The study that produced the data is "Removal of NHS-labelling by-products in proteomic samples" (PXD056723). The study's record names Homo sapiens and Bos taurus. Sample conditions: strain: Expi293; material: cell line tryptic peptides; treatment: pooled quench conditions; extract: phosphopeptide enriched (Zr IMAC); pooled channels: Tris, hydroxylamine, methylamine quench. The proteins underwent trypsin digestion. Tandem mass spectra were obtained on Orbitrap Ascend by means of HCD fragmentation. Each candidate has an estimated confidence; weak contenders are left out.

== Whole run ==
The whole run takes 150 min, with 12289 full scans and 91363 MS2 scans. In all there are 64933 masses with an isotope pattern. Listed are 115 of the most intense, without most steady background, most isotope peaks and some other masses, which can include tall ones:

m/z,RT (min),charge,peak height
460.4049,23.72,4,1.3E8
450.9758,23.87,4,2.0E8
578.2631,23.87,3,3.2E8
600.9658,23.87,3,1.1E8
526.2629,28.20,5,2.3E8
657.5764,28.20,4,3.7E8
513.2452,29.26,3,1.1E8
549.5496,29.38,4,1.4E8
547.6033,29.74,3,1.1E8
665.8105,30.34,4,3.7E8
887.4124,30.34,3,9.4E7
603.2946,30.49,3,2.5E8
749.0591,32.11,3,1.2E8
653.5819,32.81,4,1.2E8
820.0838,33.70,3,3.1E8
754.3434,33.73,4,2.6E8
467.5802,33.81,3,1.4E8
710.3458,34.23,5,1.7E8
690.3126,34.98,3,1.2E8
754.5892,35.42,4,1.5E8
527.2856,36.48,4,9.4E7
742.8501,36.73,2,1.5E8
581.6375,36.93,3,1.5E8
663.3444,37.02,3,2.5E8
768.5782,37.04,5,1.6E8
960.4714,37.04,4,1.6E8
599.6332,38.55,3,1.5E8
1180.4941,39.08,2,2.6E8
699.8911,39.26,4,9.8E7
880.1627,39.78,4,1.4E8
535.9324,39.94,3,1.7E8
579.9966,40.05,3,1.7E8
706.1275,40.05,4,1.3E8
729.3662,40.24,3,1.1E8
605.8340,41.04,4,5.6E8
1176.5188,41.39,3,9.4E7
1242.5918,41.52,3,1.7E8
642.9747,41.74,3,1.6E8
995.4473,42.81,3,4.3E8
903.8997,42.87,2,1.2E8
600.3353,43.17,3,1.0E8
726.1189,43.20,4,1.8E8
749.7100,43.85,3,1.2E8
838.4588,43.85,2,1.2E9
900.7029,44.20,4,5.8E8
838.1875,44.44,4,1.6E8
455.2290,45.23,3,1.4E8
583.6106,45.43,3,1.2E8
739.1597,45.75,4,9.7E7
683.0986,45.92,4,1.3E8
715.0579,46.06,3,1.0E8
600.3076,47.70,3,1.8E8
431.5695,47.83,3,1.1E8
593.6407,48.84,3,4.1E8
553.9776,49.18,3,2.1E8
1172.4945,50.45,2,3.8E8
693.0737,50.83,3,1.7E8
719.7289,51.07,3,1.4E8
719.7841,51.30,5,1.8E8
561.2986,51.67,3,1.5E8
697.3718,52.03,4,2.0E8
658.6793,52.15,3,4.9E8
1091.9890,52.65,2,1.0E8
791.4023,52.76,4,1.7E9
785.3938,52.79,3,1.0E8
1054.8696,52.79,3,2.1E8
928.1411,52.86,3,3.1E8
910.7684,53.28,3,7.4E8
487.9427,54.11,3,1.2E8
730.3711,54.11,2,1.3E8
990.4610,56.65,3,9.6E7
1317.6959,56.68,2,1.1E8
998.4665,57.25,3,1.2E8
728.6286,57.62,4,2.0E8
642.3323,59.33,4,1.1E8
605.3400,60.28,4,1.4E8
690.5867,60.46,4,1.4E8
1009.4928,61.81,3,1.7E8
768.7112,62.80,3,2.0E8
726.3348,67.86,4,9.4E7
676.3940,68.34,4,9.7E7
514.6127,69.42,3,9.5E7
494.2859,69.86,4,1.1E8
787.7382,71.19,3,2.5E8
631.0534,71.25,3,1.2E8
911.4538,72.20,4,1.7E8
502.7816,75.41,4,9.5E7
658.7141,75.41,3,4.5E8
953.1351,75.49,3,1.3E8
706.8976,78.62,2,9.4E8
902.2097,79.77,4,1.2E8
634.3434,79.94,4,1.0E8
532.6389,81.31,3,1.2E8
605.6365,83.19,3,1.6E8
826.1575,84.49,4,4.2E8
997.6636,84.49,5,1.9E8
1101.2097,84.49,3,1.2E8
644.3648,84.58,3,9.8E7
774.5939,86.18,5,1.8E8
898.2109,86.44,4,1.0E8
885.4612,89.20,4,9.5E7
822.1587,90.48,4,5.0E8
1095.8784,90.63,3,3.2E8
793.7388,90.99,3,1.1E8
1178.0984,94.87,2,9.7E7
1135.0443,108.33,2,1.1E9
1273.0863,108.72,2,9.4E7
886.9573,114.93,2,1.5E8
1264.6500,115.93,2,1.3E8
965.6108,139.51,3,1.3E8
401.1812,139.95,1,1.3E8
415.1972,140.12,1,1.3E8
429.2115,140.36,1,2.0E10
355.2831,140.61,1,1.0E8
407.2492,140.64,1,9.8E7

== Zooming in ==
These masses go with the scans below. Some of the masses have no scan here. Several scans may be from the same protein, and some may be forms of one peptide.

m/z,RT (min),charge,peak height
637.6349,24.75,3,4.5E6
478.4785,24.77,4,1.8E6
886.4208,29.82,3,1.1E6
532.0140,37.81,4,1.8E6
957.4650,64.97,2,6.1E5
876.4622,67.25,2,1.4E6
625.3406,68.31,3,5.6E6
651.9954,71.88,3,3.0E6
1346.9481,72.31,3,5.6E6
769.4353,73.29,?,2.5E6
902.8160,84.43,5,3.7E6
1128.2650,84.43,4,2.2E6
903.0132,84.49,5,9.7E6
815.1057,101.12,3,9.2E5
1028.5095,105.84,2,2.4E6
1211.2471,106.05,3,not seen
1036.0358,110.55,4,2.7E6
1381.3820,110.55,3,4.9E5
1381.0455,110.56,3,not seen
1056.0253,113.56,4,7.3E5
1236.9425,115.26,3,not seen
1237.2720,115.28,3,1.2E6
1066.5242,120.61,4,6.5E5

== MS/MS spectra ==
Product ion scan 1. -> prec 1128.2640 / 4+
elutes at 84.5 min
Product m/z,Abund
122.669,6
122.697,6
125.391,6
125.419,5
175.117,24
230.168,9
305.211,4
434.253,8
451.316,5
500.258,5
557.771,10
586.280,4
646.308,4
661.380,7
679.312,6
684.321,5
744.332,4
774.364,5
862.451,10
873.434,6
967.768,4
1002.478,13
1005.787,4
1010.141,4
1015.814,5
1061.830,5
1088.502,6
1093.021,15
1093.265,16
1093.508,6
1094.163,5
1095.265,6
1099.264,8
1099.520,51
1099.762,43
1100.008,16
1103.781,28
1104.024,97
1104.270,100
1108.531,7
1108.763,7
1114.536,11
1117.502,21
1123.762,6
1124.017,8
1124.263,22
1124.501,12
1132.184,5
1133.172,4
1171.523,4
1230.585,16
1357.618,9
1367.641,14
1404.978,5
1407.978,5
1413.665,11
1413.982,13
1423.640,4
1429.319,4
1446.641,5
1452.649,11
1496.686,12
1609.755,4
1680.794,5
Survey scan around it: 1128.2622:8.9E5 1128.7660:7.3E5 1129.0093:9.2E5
Matches:
1) (tmtpro)-ELNSNHDGADETS(ph)EK(tmtpro)EQQEAIEHIDEVQNEIDR: 65%
2) (tmtpro)-ELNSNHDGADET(ph)SEK(tmtpro)EQQEAIEHIDEVQNEIDR: 30%
Explained peaks for the leading candidate: 175.117 [y1 +R], 646.308 [y5], 774.364 [y6 +Q], 873.434 [y7 +V], 1002.478 [y8 +E], 1117.502 [y9 +D], 1230.585 [y10 +I], 1367.641 [y11 +H], 684.321 [y11^2+], 1496.686 [y12 +E], 1609.755 [y13 +I], 1680.794 [y14 +A], 434.253 [b1 +(tmtpro)-E], 661.380 [b3 +LN], 862.451 [b5 +SN], 500.258 [b6^2+ +H], 1114.536 [b7 +D], 557.771 [b7^2+], 586.280 [b8^2+ +G], 1357.618 [b10 +AD], 679.312 [b10^2+], 967.768 [b20^3+], 1094.163 [b23^3+ +IEH], 1103.781 [precursor-H3PO4^4+], 1123.762 [precursor-H2O^4+], 1124.017 [precursor-NH3^4+], 305.211 [whole tag], 1104.024 [precursor-H3PO4^4+ isotope], 1104.270 [precursor-H3PO4^4+ 2nd isotope], 1124.263 [precursor-NH3^4+ isotope]

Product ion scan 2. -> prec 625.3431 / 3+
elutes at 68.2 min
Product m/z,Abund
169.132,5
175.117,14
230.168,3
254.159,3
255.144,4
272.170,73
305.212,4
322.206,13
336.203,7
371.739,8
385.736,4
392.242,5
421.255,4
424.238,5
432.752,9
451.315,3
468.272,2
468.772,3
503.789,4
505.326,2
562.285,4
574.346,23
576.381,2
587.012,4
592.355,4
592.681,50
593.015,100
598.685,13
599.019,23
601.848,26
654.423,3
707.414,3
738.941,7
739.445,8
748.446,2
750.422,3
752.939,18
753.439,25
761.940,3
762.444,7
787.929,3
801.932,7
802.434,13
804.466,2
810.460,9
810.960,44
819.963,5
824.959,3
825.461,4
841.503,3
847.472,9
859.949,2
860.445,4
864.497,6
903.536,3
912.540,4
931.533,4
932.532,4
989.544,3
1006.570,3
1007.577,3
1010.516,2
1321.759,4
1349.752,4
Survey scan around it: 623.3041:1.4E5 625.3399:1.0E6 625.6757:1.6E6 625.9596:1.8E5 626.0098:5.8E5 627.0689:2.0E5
Matches:
1) (tmtpro)-SLS(ph)PVAAPPLREPR: 99%
Explained peaks: 175.117 [y1 +R], 272.170 [y2 +P], 864.497 [y7], 432.752 [y7^2+], 468.272 [y8^2+ +A], 1006.570 [y9 +A], 503.789 [y9^2+], 601.848 [y11^2+ +PV], 392.242 [b1 +(tmtpro)-S], 505.326 [b2 +L], 1010.516 [b7], 801.932 [b12^2+], 254.159 [y2-H2O], 255.144 [y2-NH3], 750.422 [y6-NH3], 847.472 [y7-NH3], 424.238 [y7-NH3^2+], 989.544 [y9-NH3], 574.346 [b3-H3PO4], 841.503 [b6-H3PO4], 912.540 [b7-H3PO4], 752.939 [b12-H3PO4^2+], 592.681 [precursor-H3PO4^3+], 305.212 [whole tag], 468.772 [y8^2+ isotope], 593.015 [precursor-H3PO4^3+ isotope], 753.439 [b12-H3PO4^2+ isotope], 802.434 [b12^2+ isotope], 1007.577 [y9 isotope]

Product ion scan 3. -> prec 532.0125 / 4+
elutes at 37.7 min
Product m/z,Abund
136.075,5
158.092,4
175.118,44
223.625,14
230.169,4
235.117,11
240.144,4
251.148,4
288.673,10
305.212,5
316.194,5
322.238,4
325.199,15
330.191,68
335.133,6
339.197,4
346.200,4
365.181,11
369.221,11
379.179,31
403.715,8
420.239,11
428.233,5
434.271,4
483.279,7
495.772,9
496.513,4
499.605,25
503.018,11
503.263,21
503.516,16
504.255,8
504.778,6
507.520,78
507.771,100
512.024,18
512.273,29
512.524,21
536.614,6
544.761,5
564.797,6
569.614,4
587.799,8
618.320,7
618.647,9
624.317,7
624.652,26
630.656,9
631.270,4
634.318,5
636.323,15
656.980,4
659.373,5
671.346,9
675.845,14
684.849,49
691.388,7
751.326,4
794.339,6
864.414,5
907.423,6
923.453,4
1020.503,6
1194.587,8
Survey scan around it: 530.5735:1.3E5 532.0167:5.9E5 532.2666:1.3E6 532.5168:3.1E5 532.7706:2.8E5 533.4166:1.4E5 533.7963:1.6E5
Matches:
1) (tmtpro)-DRT(ph)PPHLLYSDRDR: 99%
Explained peaks: 175.118 [y1 +R], 223.625 [y3^2+ +RD], 587.799 [y9^2+], 636.323 [y10^2+ +P], 684.849 [y11^2+ +P], 420.239 [b1 +(tmtpro)-D], 288.673 [b2^2+ +R], 379.179 [b3^2+ +T(ph)], 544.761 [b6^2+ +PPH], 158.092 [y1-NH3], 428.233 [y3-H2O], 631.270 [y5-NH3], 794.339 [y6-NH3], 907.423 [y7-NH3], 1020.503 [y8-NH3], 675.845 [y11-H2O^2+], 659.373 [b3-H3PO4], 330.191 [b3-H3PO4^2+], 495.772 [b6-H3PO4^2+], 507.520 [precursor-H3PO4^4+], 235.117 [int PH], 251.148 [int HL], 136.075 [imm Y], 305.212 [whole tag], 507.771 [precursor-H3PO4^4+ isotope]

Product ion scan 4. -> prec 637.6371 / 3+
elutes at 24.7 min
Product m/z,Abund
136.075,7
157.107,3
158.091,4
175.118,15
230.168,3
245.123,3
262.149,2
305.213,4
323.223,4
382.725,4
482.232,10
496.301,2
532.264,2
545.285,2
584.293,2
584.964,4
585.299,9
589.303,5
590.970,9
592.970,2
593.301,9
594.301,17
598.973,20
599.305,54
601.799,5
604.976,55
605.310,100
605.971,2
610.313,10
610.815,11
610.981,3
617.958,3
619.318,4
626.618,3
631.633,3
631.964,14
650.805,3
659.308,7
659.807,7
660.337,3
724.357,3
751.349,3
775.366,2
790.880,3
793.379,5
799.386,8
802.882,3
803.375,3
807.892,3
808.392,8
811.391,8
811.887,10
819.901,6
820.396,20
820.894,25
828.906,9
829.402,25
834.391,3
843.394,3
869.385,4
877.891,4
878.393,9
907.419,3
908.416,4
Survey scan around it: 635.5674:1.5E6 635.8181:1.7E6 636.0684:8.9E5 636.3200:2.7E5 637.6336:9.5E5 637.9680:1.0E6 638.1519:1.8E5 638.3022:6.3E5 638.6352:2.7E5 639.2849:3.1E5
Matches:
1) (tmtpro)-SSDRRNS(ph)LEGYSR: 95%
Explained peaks: 175.118 [y1 +R], 262.149 [y2 +S], 482.232 [y4 +GY], 724.357 [y6 +LE], 659.308 [y10^2+], 594.301 [b3 +(tmtpro)-SSD], 157.107 [y1-H2O], 158.091 [y1-NH3], 245.123 [y2-NH3], 793.379 [y7-H3PO4], 907.419 [y8-H3PO4], 532.264 [y9-H3PO4^2+], 610.313 [y10-H3PO4^2+], 545.285 [b7-H3PO4^2+], 819.901 [b12-H3PO4^2+], 604.976 [precursor-H3PO4^3+], 631.633 [precursor-H2O^3+], 631.964 [precursor-NH3^3+], 136.075 [imm Y], 305.213 [whole tag], 605.310 [precursor-H3PO4^3+ isotope], 610.815 [y10-H3PO4^2+ isotope], 659.807 [y10^2+ isotope]

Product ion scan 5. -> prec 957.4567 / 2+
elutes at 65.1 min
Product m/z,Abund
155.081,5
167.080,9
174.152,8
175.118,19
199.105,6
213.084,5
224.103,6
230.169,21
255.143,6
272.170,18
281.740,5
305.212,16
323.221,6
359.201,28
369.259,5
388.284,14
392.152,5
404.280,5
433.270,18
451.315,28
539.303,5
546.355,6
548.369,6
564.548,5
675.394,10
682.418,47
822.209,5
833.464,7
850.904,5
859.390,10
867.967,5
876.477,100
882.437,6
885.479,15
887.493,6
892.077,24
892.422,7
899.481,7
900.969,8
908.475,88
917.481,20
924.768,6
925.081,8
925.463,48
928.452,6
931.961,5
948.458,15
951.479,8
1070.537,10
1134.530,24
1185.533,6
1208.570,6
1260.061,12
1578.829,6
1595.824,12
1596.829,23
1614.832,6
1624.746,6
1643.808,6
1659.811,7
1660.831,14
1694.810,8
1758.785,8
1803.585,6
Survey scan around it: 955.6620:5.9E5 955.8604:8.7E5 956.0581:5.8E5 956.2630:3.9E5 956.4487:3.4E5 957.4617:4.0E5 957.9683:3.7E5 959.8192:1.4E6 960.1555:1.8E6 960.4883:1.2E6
Matches:
1) (tmtpro)-QLEM(ox)ENS(ph)PLLSPR: 99%
Explained peaks: 175.118 [y1 +R], 272.170 [y2 +P], 359.201 [y3 +S], 682.418 [y6 +PLL], 433.270 [b1 +(tmtpro)-Q], 546.355 [b2 +L], 675.394 [b3 +E], 255.143 [y2-NH3], 1134.530 [b7-H3PO4], 1624.746 [b11-H2O], 908.475 [precursor-H3PO4^2+], 925.463 [precursor-CH4SO^2+], 948.458 [precursor-H2O^2+], 305.212 [whole tag]

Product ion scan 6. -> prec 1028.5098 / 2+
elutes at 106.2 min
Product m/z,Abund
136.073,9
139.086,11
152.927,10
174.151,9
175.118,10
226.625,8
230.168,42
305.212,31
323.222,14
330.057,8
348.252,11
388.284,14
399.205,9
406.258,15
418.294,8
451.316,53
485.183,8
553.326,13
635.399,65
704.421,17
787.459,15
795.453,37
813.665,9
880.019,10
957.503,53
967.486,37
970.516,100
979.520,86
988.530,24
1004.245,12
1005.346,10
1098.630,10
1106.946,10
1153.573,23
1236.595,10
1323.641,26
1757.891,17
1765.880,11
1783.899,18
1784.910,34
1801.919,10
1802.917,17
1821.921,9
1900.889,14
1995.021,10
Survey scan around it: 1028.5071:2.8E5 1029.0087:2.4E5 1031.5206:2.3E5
Matches:
1) (tmtpro)-TFLEGDWTS(ph)PSK(tmtpro): 98%
Explained peaks: 451.316 [y1 +K(tmtpro)], 635.399 [y3 +PS], 406.258 [b1 +(tmtpro)-T], 553.326 [b2 +F], 795.453 [b4 +LE], 1153.573 [b7 +GDW], 704.421 [y4-H3PO4], 1323.641 [b9-H3PO4], 979.520 [precursor-H3PO4^2+], 305.212 [whole tag]

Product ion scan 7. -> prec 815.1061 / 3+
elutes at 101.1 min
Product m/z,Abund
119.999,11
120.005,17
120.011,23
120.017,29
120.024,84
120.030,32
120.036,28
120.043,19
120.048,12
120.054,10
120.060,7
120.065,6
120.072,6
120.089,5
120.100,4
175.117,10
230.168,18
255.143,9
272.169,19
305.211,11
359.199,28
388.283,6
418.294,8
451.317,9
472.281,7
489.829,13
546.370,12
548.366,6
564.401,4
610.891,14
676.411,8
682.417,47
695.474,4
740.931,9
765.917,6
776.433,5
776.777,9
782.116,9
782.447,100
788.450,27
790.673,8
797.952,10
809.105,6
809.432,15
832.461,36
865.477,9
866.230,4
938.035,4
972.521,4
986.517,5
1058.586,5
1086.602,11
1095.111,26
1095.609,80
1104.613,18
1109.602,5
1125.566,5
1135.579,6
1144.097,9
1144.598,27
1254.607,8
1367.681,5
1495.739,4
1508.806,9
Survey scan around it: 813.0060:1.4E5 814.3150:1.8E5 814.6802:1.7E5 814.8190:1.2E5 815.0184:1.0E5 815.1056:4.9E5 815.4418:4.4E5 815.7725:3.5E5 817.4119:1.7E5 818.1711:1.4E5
Relative to scan 5, this peptide measures about 529.40 Da heavier. Shared peaks include that scan's y1, y2, y3 and y6.
Matches:
1) (tmtpro)-LK(tmtpro)QLEMENS(ph)PLLSPR: 99%
Explained peaks: 175.117 [y1 +R], 272.169 [y2 +P], 359.199 [y3 +S], 472.281 [y4 +L], 682.417 [y6 +PL], 418.294 [b1 +(tmtpro)-L], 489.829 [b3^2+ +K(tmtpro)Q], 546.370 [b4^2+ +L], 610.891 [b5^2+ +E], 676.411 [b6^2+ +M], 740.931 [b7^2+ +E], 797.952 [b8^2+ +N], 986.517 [b11^2+ +S(ph)PL], 255.143 [y2-NH3], 865.477 [y8-H3PO4], 1125.566 [y10-H3PO4], 1254.607 [y11-H3PO4], 1367.681 [y12-H3PO4], 1495.739 [y13-H3PO4], 832.461 [b9-H3PO4^2+], 782.447 [precursor-H3PO4^3+], 809.105 [precursor-H2O^3+], 809.432 [precursor-NH3^3+], 305.211 [whole tag]

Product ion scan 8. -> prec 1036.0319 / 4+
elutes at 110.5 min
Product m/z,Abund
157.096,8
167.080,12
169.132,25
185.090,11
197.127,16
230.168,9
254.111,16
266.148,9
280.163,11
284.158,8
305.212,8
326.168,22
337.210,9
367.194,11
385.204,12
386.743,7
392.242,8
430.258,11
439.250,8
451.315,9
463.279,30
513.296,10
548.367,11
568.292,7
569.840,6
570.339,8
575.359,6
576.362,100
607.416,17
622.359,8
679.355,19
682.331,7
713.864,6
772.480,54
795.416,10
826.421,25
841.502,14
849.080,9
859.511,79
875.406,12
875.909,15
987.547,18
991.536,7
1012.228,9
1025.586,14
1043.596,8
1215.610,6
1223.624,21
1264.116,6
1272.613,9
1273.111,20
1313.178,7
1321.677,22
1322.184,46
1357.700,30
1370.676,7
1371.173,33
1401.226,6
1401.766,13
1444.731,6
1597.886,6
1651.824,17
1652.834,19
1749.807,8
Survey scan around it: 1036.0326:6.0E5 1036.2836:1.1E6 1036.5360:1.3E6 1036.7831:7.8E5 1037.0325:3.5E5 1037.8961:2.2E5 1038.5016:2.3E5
Matches:
1) (tmtpro)-SALPVSPSISSAPVPVEIENLPQS(ph)PGTDQHDRK(tmtpro): 99%
Explained peaks: 451.315 [y1 +K(tmtpro)], 607.416 [y2 +R], 430.258 [y4^2+ +HD], 987.547 [y5 +Q], 1357.700 [y9], 679.355 [y9^2+], 1749.807 [y12 +PQS(ph)], 875.406 [y12^2+], 1272.613 [y19^2+], 1370.676 [y21^2+ +PV], 392.242 [b1 +(tmtpro)-S], 463.279 [b2 +A], 576.362 [b3 +L], 772.480 [b5 +PV], 859.511 [b6 +S], 1043.596 [b8 +PS], 1401.766 [b12], 1597.886 [b14 +PV], 713.864 [y10-H3PO4^2+], 1651.824 [y12-H3PO4], 826.421 [y12-H3PO4^2+], 1223.624 [y19-H3PO4^2+], 1321.677 [y21-H3PO4^2+], 841.502 [b6-H2O], 1025.586 [b8-H2O], 548.367 [a3], 157.096 [int SP-CO], 167.080 [int SP-H2O], 169.132 [int PV-CO], 185.090 [int SP], 197.127 [int PV], 266.148 [int PVS-H2O], 284.158 [int PVS], 326.168 [int PVE], 385.204 [int SPSI], 439.250 [int PVEI], 568.292 [int PVEIE], 682.331 [int PVEIEN], 305.212 [whole tag], 875.909 [y12^2+ isotope], 1273.111 [y19^2+ isotope], 1322.184 [y21-H3PO4^2+ isotope], 1652.834 [y12-H3PO4 isotope]

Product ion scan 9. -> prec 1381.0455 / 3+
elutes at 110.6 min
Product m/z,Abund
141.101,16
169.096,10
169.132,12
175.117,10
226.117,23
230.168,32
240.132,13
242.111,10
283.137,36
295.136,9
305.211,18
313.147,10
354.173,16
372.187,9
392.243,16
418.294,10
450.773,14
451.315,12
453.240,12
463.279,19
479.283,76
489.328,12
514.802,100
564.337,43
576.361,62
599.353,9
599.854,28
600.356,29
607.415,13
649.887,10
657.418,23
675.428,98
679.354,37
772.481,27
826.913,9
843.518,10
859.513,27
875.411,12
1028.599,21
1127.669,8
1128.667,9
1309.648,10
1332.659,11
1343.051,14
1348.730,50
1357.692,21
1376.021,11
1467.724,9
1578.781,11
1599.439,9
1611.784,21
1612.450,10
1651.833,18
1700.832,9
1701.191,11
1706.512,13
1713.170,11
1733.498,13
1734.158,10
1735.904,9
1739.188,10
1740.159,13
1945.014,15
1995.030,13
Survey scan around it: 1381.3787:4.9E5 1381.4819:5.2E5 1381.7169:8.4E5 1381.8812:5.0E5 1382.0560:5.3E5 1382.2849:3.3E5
The same neutral mass as scan 8, in a different charge state and at about the same time. The peaks in common include that scan's b3, b5, b6, y1, y2, y9, y9^2+ and y12^2+.
Matches:
1) (tmtpro)-SALPVSPSISSAPVPVEIENLPQS(ph)PGTDQHDRK(tmtpro): 55%
2) (tmtpro)-SALPVS(ph)PSISSAPVPVEIENLPQSPGTDQHDRK(tmtpro): 25%
Explained peaks for the leading candidate: 451.315 [y1 +K(tmtpro)], 607.415 [y2 +R], 1357.692 [y9], 679.354 [y9^2+], 875.411 [y12^2+ +PQS(ph)], 392.243 [b1 +(tmtpro)-S], 463.279 [b2 +A], 576.361 [b3 +L], 772.481 [b5 +PV], 859.513 [b6 +S], 1651.833 [y12-H3PO4], 453.240 [int NLPQ], 305.211 [whole tag]

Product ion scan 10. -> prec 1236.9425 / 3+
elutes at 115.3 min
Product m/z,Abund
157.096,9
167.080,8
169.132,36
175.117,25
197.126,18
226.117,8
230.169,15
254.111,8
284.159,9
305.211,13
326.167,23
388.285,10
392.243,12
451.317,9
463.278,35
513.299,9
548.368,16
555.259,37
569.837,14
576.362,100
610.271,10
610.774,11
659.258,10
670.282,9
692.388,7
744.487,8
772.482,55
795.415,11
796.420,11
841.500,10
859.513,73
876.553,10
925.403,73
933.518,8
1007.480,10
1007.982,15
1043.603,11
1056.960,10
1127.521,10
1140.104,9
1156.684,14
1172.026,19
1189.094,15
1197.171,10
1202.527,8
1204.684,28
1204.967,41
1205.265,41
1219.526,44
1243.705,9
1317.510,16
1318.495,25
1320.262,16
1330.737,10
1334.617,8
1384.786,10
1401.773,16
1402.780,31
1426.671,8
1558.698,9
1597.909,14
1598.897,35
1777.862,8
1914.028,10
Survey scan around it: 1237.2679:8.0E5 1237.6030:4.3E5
Compared with scan 8, this peptide measures about 432.29 Da lighter. The peaks in common include that scan's b1, b2, b3, b5, b6, b8, b12 and b14. Moved by the same mass, divided by the ion's charge: that scan's y5 to 555.259 (y4 here), y9 to 925.403 (y8 here), y12 to 1317.510 (y11 here), y12^2+ to 659.258 (y11^2+ here).
Matches:
1) (tmtpro)-SALPVSPSISSAPVPVEIENLPQS(ph)PGTDQHDR: 99%
Explained peaks: 175.117 [y1 +R], 555.259 [y4 +QHD], 670.282 [y5 +D], 925.403 [y8 +PGT], 1317.510 [y11 +PQS(ph)], 659.258 [y11^2+], 392.243 [b1 +(tmtpro)-S], 463.278 [b2 +A], 576.362 [b3 +L], 772.482 [b5 +PV], 859.513 [b6 +S], 1043.603 [b8 +PS], 1156.684 [b9 +I], 1243.705 [b10 +S], 1330.737 [b11 +S], 1401.773 [b12 +A], 1597.909 [b14 +PV], 1219.526 [y11-H3PO4], 610.271 [y11-H3PO4^2+], 1007.480 [y18-H3PO4^2+], 841.500 [b6-H2O], 548.368 [a3], 744.487 [a5], 169.132 [int PV-CO], 197.126 [int PV], 226.117 [int PQ], 284.159 [int PVS], 326.167 [int PVE], 305.211 [whole tag], 610.774 [y11-H3PO4^2+ isotope], 1007.982 [y18-H3PO4^2+ isotope]

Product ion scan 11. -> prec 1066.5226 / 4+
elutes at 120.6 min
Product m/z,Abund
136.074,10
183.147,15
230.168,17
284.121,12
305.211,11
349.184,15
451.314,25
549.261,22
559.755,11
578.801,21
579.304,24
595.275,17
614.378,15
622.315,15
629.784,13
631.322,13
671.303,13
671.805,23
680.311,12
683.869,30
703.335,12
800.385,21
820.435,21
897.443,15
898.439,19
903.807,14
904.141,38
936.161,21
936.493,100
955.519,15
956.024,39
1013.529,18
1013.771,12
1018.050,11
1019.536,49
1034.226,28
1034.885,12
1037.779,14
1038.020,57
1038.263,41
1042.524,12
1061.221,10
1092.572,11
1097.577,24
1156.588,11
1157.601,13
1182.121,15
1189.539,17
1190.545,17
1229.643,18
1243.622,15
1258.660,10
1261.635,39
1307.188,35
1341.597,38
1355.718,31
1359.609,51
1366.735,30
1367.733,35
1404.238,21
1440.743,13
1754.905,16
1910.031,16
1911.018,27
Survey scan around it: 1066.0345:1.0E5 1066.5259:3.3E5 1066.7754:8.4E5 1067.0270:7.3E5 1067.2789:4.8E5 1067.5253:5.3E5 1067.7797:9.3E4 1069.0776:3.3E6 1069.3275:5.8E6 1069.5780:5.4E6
Matches:
1) (tmtpro)-RSSSSS(ph)AAAS(ph)TPPPGPPAPADPLGYLPLHGGYQYK(tmtpro): 15%
2) (tmtpro)-RSSSS(ph)SAAAS(ph)TPPPGPPAPADPLGYLPLHGGYQYK(tmtpro): 15%
3) (tmtpro)-RS(ph)SSSSAAAS(ph)TPPPGPPAPADPLGYLPLHGGYQYK(tmtpro): 15%
4) (tmtpro)-RSSS(ph)SSAAAS(ph)TPPPGPPAPADPLGYLPLHGGYQYK(tmtpro): 15%
Explained peaks for the leading candidate: 451.314 [y1 +K(tmtpro)], 614.378 [y2 +Y], 1019.536 [y6], 1156.588 [y7 +H], 578.801 [y7^2+], 1366.735 [y9 +PL], 683.869 [y9^2+], 1910.031 [y14], 955.519 [y14^2+], 1229.643 [y20^2+], 903.807 [y23^3+ +PPG], 936.161 [y24^3+ +P], 559.755 [b8^2+], 1189.539 [b9 +A], 595.275 [b9^2+], 629.784 [b10-H3PO4^2+], 1359.609 [b11-H3PO4], 680.311 [b11-H3PO4^2+], 284.121 [int PAD], 349.184 [int PPPG], 549.261 [int PPAPAD], 136.074 [imm Y], 305.211 [whole tag], 579.304 [y7^2+ isotope], 904.141 [y23^3+ isotope], 1157.601 [y7 isotope], 1190.545 [b9 isotope], 1367.733 [y9 isotope]

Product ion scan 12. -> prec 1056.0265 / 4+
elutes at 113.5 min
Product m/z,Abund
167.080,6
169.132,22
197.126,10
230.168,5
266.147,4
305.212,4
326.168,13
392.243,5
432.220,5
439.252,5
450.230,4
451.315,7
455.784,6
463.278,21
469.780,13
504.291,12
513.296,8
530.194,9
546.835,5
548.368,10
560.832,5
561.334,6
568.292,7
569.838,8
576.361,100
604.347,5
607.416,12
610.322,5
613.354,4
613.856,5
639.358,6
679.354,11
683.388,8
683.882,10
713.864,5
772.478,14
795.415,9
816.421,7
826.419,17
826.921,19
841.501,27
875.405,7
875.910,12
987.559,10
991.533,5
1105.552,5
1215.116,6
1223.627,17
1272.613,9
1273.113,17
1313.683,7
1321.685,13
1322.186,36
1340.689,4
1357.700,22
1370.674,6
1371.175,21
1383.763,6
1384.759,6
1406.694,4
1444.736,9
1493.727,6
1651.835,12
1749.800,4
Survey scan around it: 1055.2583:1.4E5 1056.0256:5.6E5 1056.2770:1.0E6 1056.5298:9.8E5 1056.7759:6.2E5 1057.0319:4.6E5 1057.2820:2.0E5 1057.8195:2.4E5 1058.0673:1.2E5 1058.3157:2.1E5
Compared with scan 8, this peptide measures about 79.98 Da heavier. Shared peaks include that scan's y2, y5, y9, y9^2+, y12, y12^2+, y19^2+ and y21^2+.
Matches:
1) (tmtpro)-SALPVS(ph)PSISSAPVPVEIENLPQS(ph)PGTDQHDRK(tmtpro): 90%
Explained peaks: 451.315 [y1 +K(tmtpro)], 607.416 [y2 +R], 987.559 [y5 +QHD], 1357.700 [y9], 679.354 [y9^2+], 1749.800 [y12 +PQS(ph)], 875.405 [y12^2+], 1272.613 [y19^2+], 1370.674 [y21^2+ +PV], 392.243 [b1 +(tmtpro)-S], 463.278 [b2 +A], 576.361 [b3 +L], 772.478 [b5 +PV], 1340.689 [y9-NH3], 713.864 [y10-H3PO4^2+], 1651.835 [y12-H3PO4], 826.419 [y12-H3PO4^2+], 1223.627 [y19-H3PO4^2+], 1321.685 [y21-H3PO4^2+], 841.501 [b6-H3PO4], 1105.552 [b8-H2O], 1383.763 [b12-H3PO4], 548.368 [a3], 169.132 [int PV-CO], 197.126 [int PV], 326.168 [int PVE], 439.252 [int PVEI], 568.292 [int PVEIE], 305.212 [whole tag], 826.921 [y12-H3PO4^2+ isotope], 875.910 [y12^2+ isotope], 1273.113 [y19^2+ isotope], 1322.186 [y21-H3PO4^2+ isotope], 1384.759 [b12-H3PO4 isotope]

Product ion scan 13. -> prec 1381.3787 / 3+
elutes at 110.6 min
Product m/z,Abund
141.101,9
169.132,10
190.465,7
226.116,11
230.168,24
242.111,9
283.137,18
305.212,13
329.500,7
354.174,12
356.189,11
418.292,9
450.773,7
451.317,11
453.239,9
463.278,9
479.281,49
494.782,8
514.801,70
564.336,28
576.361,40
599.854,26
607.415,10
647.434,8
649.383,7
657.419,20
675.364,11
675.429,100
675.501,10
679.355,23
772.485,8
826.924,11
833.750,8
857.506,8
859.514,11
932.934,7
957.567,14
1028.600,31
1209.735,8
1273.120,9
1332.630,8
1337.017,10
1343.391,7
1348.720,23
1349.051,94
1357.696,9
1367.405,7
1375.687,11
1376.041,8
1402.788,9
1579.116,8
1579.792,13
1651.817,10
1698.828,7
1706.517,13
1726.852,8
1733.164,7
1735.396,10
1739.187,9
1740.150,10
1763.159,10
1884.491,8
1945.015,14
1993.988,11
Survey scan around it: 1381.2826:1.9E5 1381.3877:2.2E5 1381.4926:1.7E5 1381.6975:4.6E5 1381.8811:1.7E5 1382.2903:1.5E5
Matches:
1) (tmtpro)-SALPVS(ph)PSISSAPVPVEIENLPQSPGTDQHDRK(tmtpro) as its M+1 isotope: 50%
Explained peaks: 451.317 [y1 +K(tmtpro)], 607.415 [y2 +R], 859.514 [y4 +HD], 1357.696 [y9], 679.355 [y9^2+], 463.278 [b2 +(tmtpro)-SA], 576.361 [b3 +L], 772.485 [b5 +PV], 1651.817 [y12-H2O], 826.924 [y12-NH3^2+], 305.212 [whole tag]

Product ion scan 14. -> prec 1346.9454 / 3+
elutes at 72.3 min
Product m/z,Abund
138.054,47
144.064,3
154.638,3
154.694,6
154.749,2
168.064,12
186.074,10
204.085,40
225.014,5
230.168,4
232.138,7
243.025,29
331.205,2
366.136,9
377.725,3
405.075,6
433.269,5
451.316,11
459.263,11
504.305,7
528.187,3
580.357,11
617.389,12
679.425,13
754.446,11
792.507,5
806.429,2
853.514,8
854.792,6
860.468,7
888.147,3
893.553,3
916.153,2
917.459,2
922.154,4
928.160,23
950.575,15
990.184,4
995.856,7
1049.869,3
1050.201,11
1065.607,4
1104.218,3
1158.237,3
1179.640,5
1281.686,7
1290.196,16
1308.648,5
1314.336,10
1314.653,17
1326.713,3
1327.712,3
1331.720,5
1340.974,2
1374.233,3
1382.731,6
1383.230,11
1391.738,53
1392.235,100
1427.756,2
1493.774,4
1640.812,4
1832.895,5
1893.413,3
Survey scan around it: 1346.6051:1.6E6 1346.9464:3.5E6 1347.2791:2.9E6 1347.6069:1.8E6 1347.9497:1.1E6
Matches: none found

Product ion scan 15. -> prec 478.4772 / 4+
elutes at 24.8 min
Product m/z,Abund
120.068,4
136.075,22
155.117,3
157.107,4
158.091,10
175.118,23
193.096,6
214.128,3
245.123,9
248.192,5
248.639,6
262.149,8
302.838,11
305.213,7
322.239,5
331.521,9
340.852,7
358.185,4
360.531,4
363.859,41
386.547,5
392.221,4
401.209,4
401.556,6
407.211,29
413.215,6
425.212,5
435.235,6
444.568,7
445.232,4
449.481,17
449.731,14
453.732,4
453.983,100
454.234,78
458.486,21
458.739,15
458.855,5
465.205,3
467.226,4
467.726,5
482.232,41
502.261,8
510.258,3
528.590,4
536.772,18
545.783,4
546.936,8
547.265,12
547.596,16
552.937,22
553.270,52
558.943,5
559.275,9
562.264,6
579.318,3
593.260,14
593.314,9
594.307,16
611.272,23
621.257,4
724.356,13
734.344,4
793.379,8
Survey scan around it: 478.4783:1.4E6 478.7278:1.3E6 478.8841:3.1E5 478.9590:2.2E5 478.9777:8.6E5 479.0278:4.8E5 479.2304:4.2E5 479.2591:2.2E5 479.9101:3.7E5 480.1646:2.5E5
The same neutral mass as scan 4, in a different charge state and at about the same time. Shared peaks include scan 4's y1, y2, y4 and y6.
Matches:
1) (tmtpro)-SSDRRNS(ph)LEGYSR: 85%
2) (tmtpro)-S(ph)SDRRNSLEGYSR: 10%
Explained peaks for the leading candidate: 175.118 [y1 +R], 262.149 [y2 +S], 425.212 [y3 +Y], 482.232 [y4 +G], 611.272 [y5 +E], 724.356 [y6 +L], 302.838 [b5^3+], 340.852 [b6^3+ +N], 157.107 [y1-H2O], 158.091 [y1-NH3], 245.123 [y2-NH3], 465.205 [y4-NH3], 593.260 [y5-H2O], 793.379 [y7-H3PO4], 502.261 [b6-NH3^2+], 453.983 [precursor-H3PO4^4+], 136.075 [imm Y], 305.213 [whole tag], 454.234 [precursor-H3PO4^4+ isotope]

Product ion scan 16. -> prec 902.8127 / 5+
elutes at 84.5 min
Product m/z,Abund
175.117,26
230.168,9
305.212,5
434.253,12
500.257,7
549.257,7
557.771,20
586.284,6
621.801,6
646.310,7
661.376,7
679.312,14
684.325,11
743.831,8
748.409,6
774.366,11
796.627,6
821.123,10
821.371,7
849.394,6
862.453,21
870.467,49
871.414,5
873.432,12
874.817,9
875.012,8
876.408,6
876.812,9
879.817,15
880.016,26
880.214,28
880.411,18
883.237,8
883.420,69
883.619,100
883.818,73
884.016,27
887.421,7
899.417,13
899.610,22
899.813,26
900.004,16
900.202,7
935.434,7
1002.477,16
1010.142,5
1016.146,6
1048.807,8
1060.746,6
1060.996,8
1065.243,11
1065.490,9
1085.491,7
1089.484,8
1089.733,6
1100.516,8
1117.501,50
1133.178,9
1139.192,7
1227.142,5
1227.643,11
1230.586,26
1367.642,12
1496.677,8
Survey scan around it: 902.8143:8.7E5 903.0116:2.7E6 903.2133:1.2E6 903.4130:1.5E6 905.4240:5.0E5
Matches:
1) (tmtpro)-ELNSNHDGADETS(ph)EK(tmtpro)EQQEAIEHIDEVQNEIDR: 70%
2) (tmtpro)-ELNSNHDGADET(ph)SEK(tmtpro)EQQEAIEHIDEVQNEIDR: 30%
Explained peaks for the leading candidate: 175.117 [y1 +R], 646.310 [y5], 774.366 [y6 +Q], 873.432 [y7 +V], 1002.477 [y8 +E], 1117.501 [y9 +D], 1230.586 [y10 +I], 1367.642 [y11 +H], 684.325 [y11^2+], 1496.677 [y12 +E], 434.253 [b1 +(tmtpro)-E], 661.376 [b3 +LN], 748.409 [b4 +S], 862.453 [b5 +N], 500.257 [b6^2+ +H], 557.771 [b7^2+ +D], 586.284 [b8^2+ +G], 621.801 [b9^2+ +A], 679.312 [b10^2+ +D], 743.831 [b11^2+ +E], 1089.484 [y18-NH3^2+], 549.257 [b7-NH3^2+], 305.212 [whole tag]

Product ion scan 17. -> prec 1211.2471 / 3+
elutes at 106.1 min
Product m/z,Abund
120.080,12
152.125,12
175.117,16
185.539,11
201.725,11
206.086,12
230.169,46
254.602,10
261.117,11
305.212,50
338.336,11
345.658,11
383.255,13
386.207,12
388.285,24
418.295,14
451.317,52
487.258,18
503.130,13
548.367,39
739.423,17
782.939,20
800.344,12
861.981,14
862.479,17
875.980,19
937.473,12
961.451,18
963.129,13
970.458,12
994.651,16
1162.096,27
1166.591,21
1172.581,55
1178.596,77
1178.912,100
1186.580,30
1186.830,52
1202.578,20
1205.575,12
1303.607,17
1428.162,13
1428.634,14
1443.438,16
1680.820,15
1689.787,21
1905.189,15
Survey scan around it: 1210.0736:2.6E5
Matches:
1) (tmtpro)-LSGK(tmtpro)PGVDDSWPTSDDEDLNFDT(ph)K(tmtpro) as its M+1 isotope: 40%
2) (tmtpro)-LSGK(tmtpro)PGVDDSWPTS(ph)DDEDLNFDTK(tmtpro) as its M+1 isotope: 30%
3) (tmtpro)-LSGK(tmtpro)PGVDDSWPT(ph)SDDEDLNFDTK(tmtpro) as its M+1 isotope: 10%
Explained peaks for the leading candidate: 451.317 [y1 +K(tmtpro)], 418.295 [b1 +(tmtpro)-L], 994.651 [b4 +SGK(tmtpro)], 739.423 [b9^2+], 782.939 [b10^2+ +S], 875.980 [b11^2+ +W], 120.080 [imm F], 305.212 [whole tag]

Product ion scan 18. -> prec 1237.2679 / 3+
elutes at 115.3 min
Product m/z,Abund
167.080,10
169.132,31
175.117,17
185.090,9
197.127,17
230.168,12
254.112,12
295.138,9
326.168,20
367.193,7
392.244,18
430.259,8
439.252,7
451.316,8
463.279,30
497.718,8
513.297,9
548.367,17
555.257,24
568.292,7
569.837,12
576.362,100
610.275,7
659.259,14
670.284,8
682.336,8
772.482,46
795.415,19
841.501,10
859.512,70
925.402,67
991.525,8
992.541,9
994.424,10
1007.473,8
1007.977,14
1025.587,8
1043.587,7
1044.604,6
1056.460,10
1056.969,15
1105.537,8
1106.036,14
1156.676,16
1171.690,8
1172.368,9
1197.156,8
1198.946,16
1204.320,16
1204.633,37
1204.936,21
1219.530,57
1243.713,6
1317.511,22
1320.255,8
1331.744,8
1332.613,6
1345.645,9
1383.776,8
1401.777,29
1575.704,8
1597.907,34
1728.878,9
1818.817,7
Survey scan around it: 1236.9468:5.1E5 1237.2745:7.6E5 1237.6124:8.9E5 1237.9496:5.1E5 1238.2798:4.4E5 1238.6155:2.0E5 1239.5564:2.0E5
Matches:
1) (tmtpro)-SALPVSPSISSAPVPVEIENLPQS(ph)PGTDQHDR as its M+1 isotope: 80%
2) (tmtpro)-SALPVSPSISSAPVPVEIEN(deam)LPQS(ph)PGTDQHDR: 20%
Explained peaks for the leading candidate: 175.117 [y1 +R], 555.257 [y4 +QHD], 670.284 [y5 +D], 925.402 [y8 +PGT], 1317.511 [y11 +PQS(ph)], 659.259 [y11^2+], 1056.460 [y18^2+], 392.244 [b1 +(tmtpro)-S], 463.279 [b2 +A], 576.362 [b3 +L], 772.482 [b5 +PV], 859.512 [b6 +S], 1043.587 [b8 +PS], 1156.676 [b9 +I], 1243.713 [b10 +S], 1401.777 [b12 +SA], 1597.907 [b14 +PV], 994.424 [y9-H3PO4], 497.718 [y9-H3PO4^2+], 1219.530 [y11-H3PO4], 610.275 [y11-H3PO4^2+], 1332.613 [y12-H3PO4], 1575.704 [y14-H3PO4], 1007.473 [y18-H3PO4^2+], 1105.537 [y20-H3PO4^2+], 841.501 [b6-H2O], 1025.587 [b8-H2O], 1383.776 [b12-H2O], 548.367 [a3], 167.080 [int SP-H2O], 169.132 [int PV-CO], 185.090 [int SP], 197.127 [int PV], 326.168 [int PVE], 439.252 [int PVEI], 568.292 [int PVEIE], 682.336 [int PVEIEN], 1007.977 [y18-H3PO4^2+ isotope], 1056.969 [y18^2+ isotope], 1106.036 [y20-H3PO4^2+ isotope]

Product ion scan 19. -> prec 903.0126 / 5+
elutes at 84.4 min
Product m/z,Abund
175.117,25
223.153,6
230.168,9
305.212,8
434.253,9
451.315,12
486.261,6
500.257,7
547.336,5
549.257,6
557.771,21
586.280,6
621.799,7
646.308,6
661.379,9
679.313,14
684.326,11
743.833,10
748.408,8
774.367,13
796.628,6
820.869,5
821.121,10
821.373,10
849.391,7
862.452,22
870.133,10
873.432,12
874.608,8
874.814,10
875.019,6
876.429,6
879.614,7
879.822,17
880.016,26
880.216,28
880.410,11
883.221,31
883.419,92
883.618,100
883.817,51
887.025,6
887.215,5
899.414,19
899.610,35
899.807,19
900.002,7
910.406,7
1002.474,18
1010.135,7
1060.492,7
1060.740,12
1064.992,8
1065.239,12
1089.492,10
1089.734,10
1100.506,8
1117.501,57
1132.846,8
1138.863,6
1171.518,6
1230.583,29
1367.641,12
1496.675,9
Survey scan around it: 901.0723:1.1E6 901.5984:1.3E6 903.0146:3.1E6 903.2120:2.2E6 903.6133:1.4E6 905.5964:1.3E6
Matches:
1) (tmtpro)-ELNSNHDGADETS(ph)EK(tmtpro)EQQEAIEHIDEVQNEIDR as its M+1 isotope: 65%
2) (tmtpro)-ELNSNHDGADET(ph)SEK(tmtpro)EQQEAIEHIDEVQNEIDR as its M+1 isotope: 25%
Explained peaks for the leading candidate: 175.117 [y1 +R], 646.308 [y5], 774.367 [y6 +Q], 873.432 [y7 +V], 1002.474 [y8 +E], 1117.501 [y9 +D], 1230.583 [y10 +I], 1367.641 [y11 +H], 684.326 [y11^2+], 1496.675 [y12 +E], 876.429 [y19^3+], 1132.846 [y26^3+], 434.253 [b1 +(tmtpro)-E], 547.336 [b2 +L], 661.379 [b3 +N], 748.408 [b4 +S], 862.452 [b5 +N], 500.257 [b6^2+ +H], 557.771 [b7^2+ +D], 586.280 [b8^2+ +G], 621.799 [b9^2+ +A], 679.313 [b10^2+ +D], 743.833 [b11^2+ +E], 1089.492 [y18-NH3^2+], 549.257 [b7-NH3^2+], 883.221 [precursor-H3PO4^5+], 899.414 [precursor-NH3^5+], 305.212 [whole tag], 883.419 [precursor-H3PO4^5+ isotope], 883.618 [precursor-H3PO4^5+ 2nd isotope], 883.817 [precursor-H3PO4^5+ 3rd isotope], 899.610 [precursor-NH3^5+ isotope], 899.807 [precursor-NH3^5+ 2nd isotope], 900.002 [precursor-NH3^5+ 3rd isotope]

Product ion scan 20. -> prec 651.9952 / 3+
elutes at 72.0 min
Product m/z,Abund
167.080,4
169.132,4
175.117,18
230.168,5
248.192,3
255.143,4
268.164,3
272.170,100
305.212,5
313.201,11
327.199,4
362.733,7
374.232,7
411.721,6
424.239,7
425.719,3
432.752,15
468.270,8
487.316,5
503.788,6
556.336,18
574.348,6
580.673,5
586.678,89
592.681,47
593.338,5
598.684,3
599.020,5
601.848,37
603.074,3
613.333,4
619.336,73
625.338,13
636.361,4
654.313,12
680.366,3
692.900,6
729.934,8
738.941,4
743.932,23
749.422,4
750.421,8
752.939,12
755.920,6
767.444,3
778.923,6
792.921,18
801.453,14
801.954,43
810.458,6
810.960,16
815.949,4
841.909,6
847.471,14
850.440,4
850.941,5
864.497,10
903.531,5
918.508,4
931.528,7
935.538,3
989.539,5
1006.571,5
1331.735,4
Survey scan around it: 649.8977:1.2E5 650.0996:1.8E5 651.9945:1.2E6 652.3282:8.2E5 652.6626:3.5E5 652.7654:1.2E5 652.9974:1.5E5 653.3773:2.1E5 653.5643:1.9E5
Relative to scan 2, the neutral mass is about 79.96 Da heavier. The peaks in common include scan 2's y1, y2, y7, y7^2+, y8^2+, y9, y9^2+ and y11^2+. Shifted by that mass, divided by the ion's charge: scan 2's b12^2+ to 841.909.
Matches:
1) (tmtpro)-S(ph)LS(ph)PVAAPPLREPR: 99%
Explained peaks: 175.117 [y1 +R], 272.170 [y2 +P], 767.444 [y6], 864.497 [y7 +P], 432.752 [y7^2+], 935.538 [y8 +A], 468.270 [y8^2+], 1006.571 [y9 +A], 503.788 [y9^2+], 601.848 [y11^2+ +PV], 841.909 [b12^2+], 255.143 [y2-NH3], 750.421 [y6-NH3], 847.471 [y7-NH3], 424.239 [y7-NH3^2+], 918.508 [y8-NH3], 989.539 [y9-NH3], 593.338 [y11-NH3^2+], 636.361 [y12-H3PO4^2+], 692.900 [y13-H3PO4^2+], 487.316 [b2-H3PO4], 654.313 [b3-H3PO4], 850.440 [b5-H3PO4], 792.921 [b12-H3PO4^2+], 619.336 [precursor-H3PO4^3+], 268.164 [int PVA], 305.212 [whole tag]

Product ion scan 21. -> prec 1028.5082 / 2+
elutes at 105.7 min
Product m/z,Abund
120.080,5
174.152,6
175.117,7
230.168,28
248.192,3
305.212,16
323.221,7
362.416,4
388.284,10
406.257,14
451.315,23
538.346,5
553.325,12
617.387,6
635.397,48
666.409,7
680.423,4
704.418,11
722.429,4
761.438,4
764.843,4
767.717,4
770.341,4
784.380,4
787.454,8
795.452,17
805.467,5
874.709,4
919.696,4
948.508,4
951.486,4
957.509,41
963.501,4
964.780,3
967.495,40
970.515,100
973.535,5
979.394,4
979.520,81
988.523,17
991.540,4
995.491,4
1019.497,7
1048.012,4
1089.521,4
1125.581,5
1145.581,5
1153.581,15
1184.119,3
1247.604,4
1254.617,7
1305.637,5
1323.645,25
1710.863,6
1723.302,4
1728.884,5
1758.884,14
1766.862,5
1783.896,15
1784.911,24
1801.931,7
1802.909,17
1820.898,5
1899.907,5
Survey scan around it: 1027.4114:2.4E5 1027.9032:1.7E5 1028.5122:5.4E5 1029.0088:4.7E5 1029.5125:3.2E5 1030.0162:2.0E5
Same precursor as scan 6 and at about the same time. Shared peaks include scan 6's b1, b2, b4, b7, y1 and y3.
Matches:
1) (tmtpro)-TFLEGDWTS(ph)PSK(tmtpro): 99%
Explained peaks: 451.315 [y1 +K(tmtpro)], 538.346 [y2 +S], 635.397 [y3 +P], 1089.521 [y6 +WTS(ph)], 406.257 [b1 +(tmtpro)-T], 553.325 [b2 +F], 666.409 [b3 +L], 795.452 [b4 +E], 967.495 [b6 +GD], 1153.581 [b7 +W], 1254.617 [b8 +T], 617.387 [y3-H2O], 704.418 [y4-H3PO4], 784.380 [y4-H2O], 805.467 [y5-H3PO4], 991.540 [y6-H3PO4], 1323.645 [b9-H3PO4], 1125.581 [a7], 979.520 [precursor-H3PO4^2+], 1019.497 [precursor-H2O^2+], 120.080 [imm F], 305.212 [whole tag]

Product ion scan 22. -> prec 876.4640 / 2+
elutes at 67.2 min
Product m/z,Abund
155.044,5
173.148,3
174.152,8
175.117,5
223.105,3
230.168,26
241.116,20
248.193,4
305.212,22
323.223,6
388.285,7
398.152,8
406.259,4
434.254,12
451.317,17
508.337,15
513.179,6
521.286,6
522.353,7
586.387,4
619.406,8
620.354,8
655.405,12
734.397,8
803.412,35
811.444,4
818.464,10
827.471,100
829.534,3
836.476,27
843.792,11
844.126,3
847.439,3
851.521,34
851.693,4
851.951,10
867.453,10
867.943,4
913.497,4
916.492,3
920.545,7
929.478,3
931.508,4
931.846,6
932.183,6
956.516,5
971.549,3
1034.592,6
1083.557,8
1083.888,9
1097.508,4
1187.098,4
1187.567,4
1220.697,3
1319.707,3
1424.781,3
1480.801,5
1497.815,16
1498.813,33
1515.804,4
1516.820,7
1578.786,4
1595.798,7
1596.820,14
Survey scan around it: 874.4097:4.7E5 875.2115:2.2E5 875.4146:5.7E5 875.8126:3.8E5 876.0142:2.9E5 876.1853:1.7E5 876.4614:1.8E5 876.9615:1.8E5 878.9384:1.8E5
Matches:
1) (tmtpro)-ESVNS(ph)PVFGK(tmtpro): 99%
Explained peaks: 451.317 [y1 +K(tmtpro)], 508.337 [y2 +G], 655.405 [y3 +F], 851.521 [y5 +PV], 434.254 [b1 +(tmtpro)-E], 521.286 [b2 +S], 620.354 [b3 +V], 734.397 [b4 +N], 1097.508 [b7 +S(ph)PV], 920.545 [y6-H3PO4], 1034.592 [y7-H3PO4], 1220.697 [y9-H3PO4], 803.412 [b5-H3PO4], 406.259 [a1], 827.471 [precursor-H3PO4^2+], 867.453 [precursor-H2O^2+], 867.943 [precursor-NH3^2+], 305.212 [whole tag]

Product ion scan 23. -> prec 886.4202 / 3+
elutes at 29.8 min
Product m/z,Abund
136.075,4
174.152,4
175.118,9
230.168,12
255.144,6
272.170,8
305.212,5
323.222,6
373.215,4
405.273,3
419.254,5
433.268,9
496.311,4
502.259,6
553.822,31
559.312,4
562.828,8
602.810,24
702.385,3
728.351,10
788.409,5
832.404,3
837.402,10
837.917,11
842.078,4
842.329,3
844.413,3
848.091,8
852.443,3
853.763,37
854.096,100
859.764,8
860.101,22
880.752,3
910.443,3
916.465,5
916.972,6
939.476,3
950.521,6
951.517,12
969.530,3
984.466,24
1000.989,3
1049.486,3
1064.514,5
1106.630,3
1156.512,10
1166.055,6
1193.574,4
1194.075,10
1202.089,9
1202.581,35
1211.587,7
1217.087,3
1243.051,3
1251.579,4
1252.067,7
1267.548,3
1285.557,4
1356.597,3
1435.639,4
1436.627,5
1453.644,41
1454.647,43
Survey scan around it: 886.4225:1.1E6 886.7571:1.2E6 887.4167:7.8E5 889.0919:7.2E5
Matches:
1) (tmtpro)-QGS(ph)K(tmtpro)DPAEGDGAQPEETPR: 99%
Explained peaks: 175.118 [y1 +R], 272.170 [y2 +P], 373.215 [y3 +T], 502.259 [y4 +E], 728.351 [y6 +PE], 984.466 [y9 +GAQ], 1156.512 [y11 +GD], 1285.557 [y12 +E], 1356.597 [y13 +A], 1453.644 [y14 +P], 1000.989 [y16^2+ +K(tmtpro)D], 433.268 [b1 +(tmtpro)-Q], 602.810 [b5^2+], 837.402 [b10^2+], 255.144 [y2-NH3], 1267.548 [y12-H2O], 1435.639 [y14-H2O], 1436.627 [y14-NH3], 559.312 [b3-H3PO4], 496.311 [b4-H3PO4^2+], 1106.630 [b5-H3PO4], 553.822 [b5-H3PO4^2+], 702.385 [b8-H3PO4^2+], 788.409 [b10-H3PO4^2+], 852.443 [b12-H3PO4^2+], 916.465 [b13-H3PO4^2+], 405.273 [a1], 853.763 [precursor-H3PO4^3+], 880.752 [precursor-NH3^3+], 305.212 [whole tag], 854.096 [precursor-H3PO4^3+ isotope], 916.972 [b13-H3PO4^2+ isotope], 1454.647 [y14 isotope]

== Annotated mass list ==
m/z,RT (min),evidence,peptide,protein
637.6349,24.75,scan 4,(tmtpro)-SSDRRNS(ph)LEGYSR,RBM15B
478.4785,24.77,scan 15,(tmtpro)-SSDRRNS(ph)LEGYSR (site uncertain),RBM15B
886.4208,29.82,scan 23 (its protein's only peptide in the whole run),(tmtpro)-QGS(ph)K(tmtpro)DPAEGDGAQPEETPR,GANAB (rests on one peptide)
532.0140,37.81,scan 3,(tmtpro)-DRT(ph)PPHLLYSDRDR,RBM15B
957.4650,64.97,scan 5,(tmtpro)-QLEM(ox)ENS(ph)PLLSPR,EPB41L5
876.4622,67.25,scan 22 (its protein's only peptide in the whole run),(tmtpro)-ESVNS(ph)PVFGK(tmtpro),ANKRD26 (rests on one peptide)
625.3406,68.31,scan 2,(tmtpro)-SLS(ph)PVAAPPLREPR,RBM15B
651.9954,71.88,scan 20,(tmtpro)-S(ph)LS(ph)PVAAPPLREPR,RBM15B
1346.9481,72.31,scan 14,unknown,-
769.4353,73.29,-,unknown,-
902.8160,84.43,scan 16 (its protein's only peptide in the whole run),(tmtpro)-ELNSNHDGADETS(ph)EK(tmtpro)EQQEAIEHIDEVQNEIDR (site uncertain),a variant or close relative of SET (rests on one peptide)
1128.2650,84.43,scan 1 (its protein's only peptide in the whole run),(tmtpro)-ELNSNHDGADETS(ph)EK(tmtpro)EQQEAIEHIDEVQNEIDR (site uncertain),a variant or close relative of SET (rests on one peptide)
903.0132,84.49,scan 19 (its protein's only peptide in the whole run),(tmtpro)-ELNSNHDGADETS(ph)EK(tmtpro)EQQEAIEHIDEVQNEIDR as its M+1 isotope (site uncertain),a variant or close relative of SET (rests on one peptide)
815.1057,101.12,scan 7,(tmtpro)-LK(tmtpro)QLEMENS(ph)PLLSPR,EPB41L5
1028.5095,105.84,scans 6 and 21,(tmtpro)-TFLEGDWTS(ph)PSK(tmtpro),RBM15B
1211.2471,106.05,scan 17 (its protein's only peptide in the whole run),(tmtpro)-LSGK(tmtpro)PGVDDSWPTSDDEDLNFDT(ph)K(tmtpro) as its M+1 isotope (site uncertain),ANKRD26 (rests on one peptide)
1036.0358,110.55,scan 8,(tmtpro)-SALPVSPSISSAPVPVEIENLPQS(ph)PGTDQHDRK(tmtpro),EPB41L5
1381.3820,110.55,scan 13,(tmtpro)-SALPVS(ph)PSISSAPVPVEIENLPQSPGTDQHDRK(tmtpro) as its M+1 isotope (only a guess),"EPB41L5, if the peptide is right"
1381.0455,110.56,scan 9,(tmtpro)-SALPVSPSISSAPVPVEIENLPQS(ph)PGTDQHDRK(tmtpro) (site uncertain),EPB41L5
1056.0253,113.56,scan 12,(tmtpro)-SALPVS(ph)PSISSAPVPVEIENLPQS(ph)PGTDQHDRK(tmtpro),EPB41L5
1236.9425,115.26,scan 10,(tmtpro)-SALPVSPSISSAPVPVEIENLPQS(ph)PGTDQHDR,EPB41L5
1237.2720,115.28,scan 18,(tmtpro)-SALPVSPSISSAPVPVEIENLPQS(ph)PGTDQHDR as its M+1 isotope (uncertain),EPB41L5
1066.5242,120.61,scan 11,(tmtpro)-RSSSSS(ph)AAAS(ph)TPPPGPPAPADPLGYLPLHGGYQYK(tmtpro) (only a guess),"RBM15B, if the peptide is right"

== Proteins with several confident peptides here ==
- Scans 2, 3, 4, 6, 15, 20 and 21: 4 peptides of Putative RNA-binding protein 15B (RBM15B, Q8NDT2). These scans cover residues 265-278 and 530-568 of its 890 residues. Scan 11 may belong here too.
- Scans 5, 7, 8, 9, 10, 12 and 18: 4 peptides of Band 4.1-like protein 5 (EPB41L5, Q9HCM4). These scans cover residues 413-445 and 509-523 of its 733 residues. Scan 13 may belong here too.
- Scans 17 and 22: 2 peptides of Ankyrin repeat domain-containing protein 26 (ANKRD26, Q9UPS8). These scans cover residues 248-271 and 627-636 of its 1710 residues.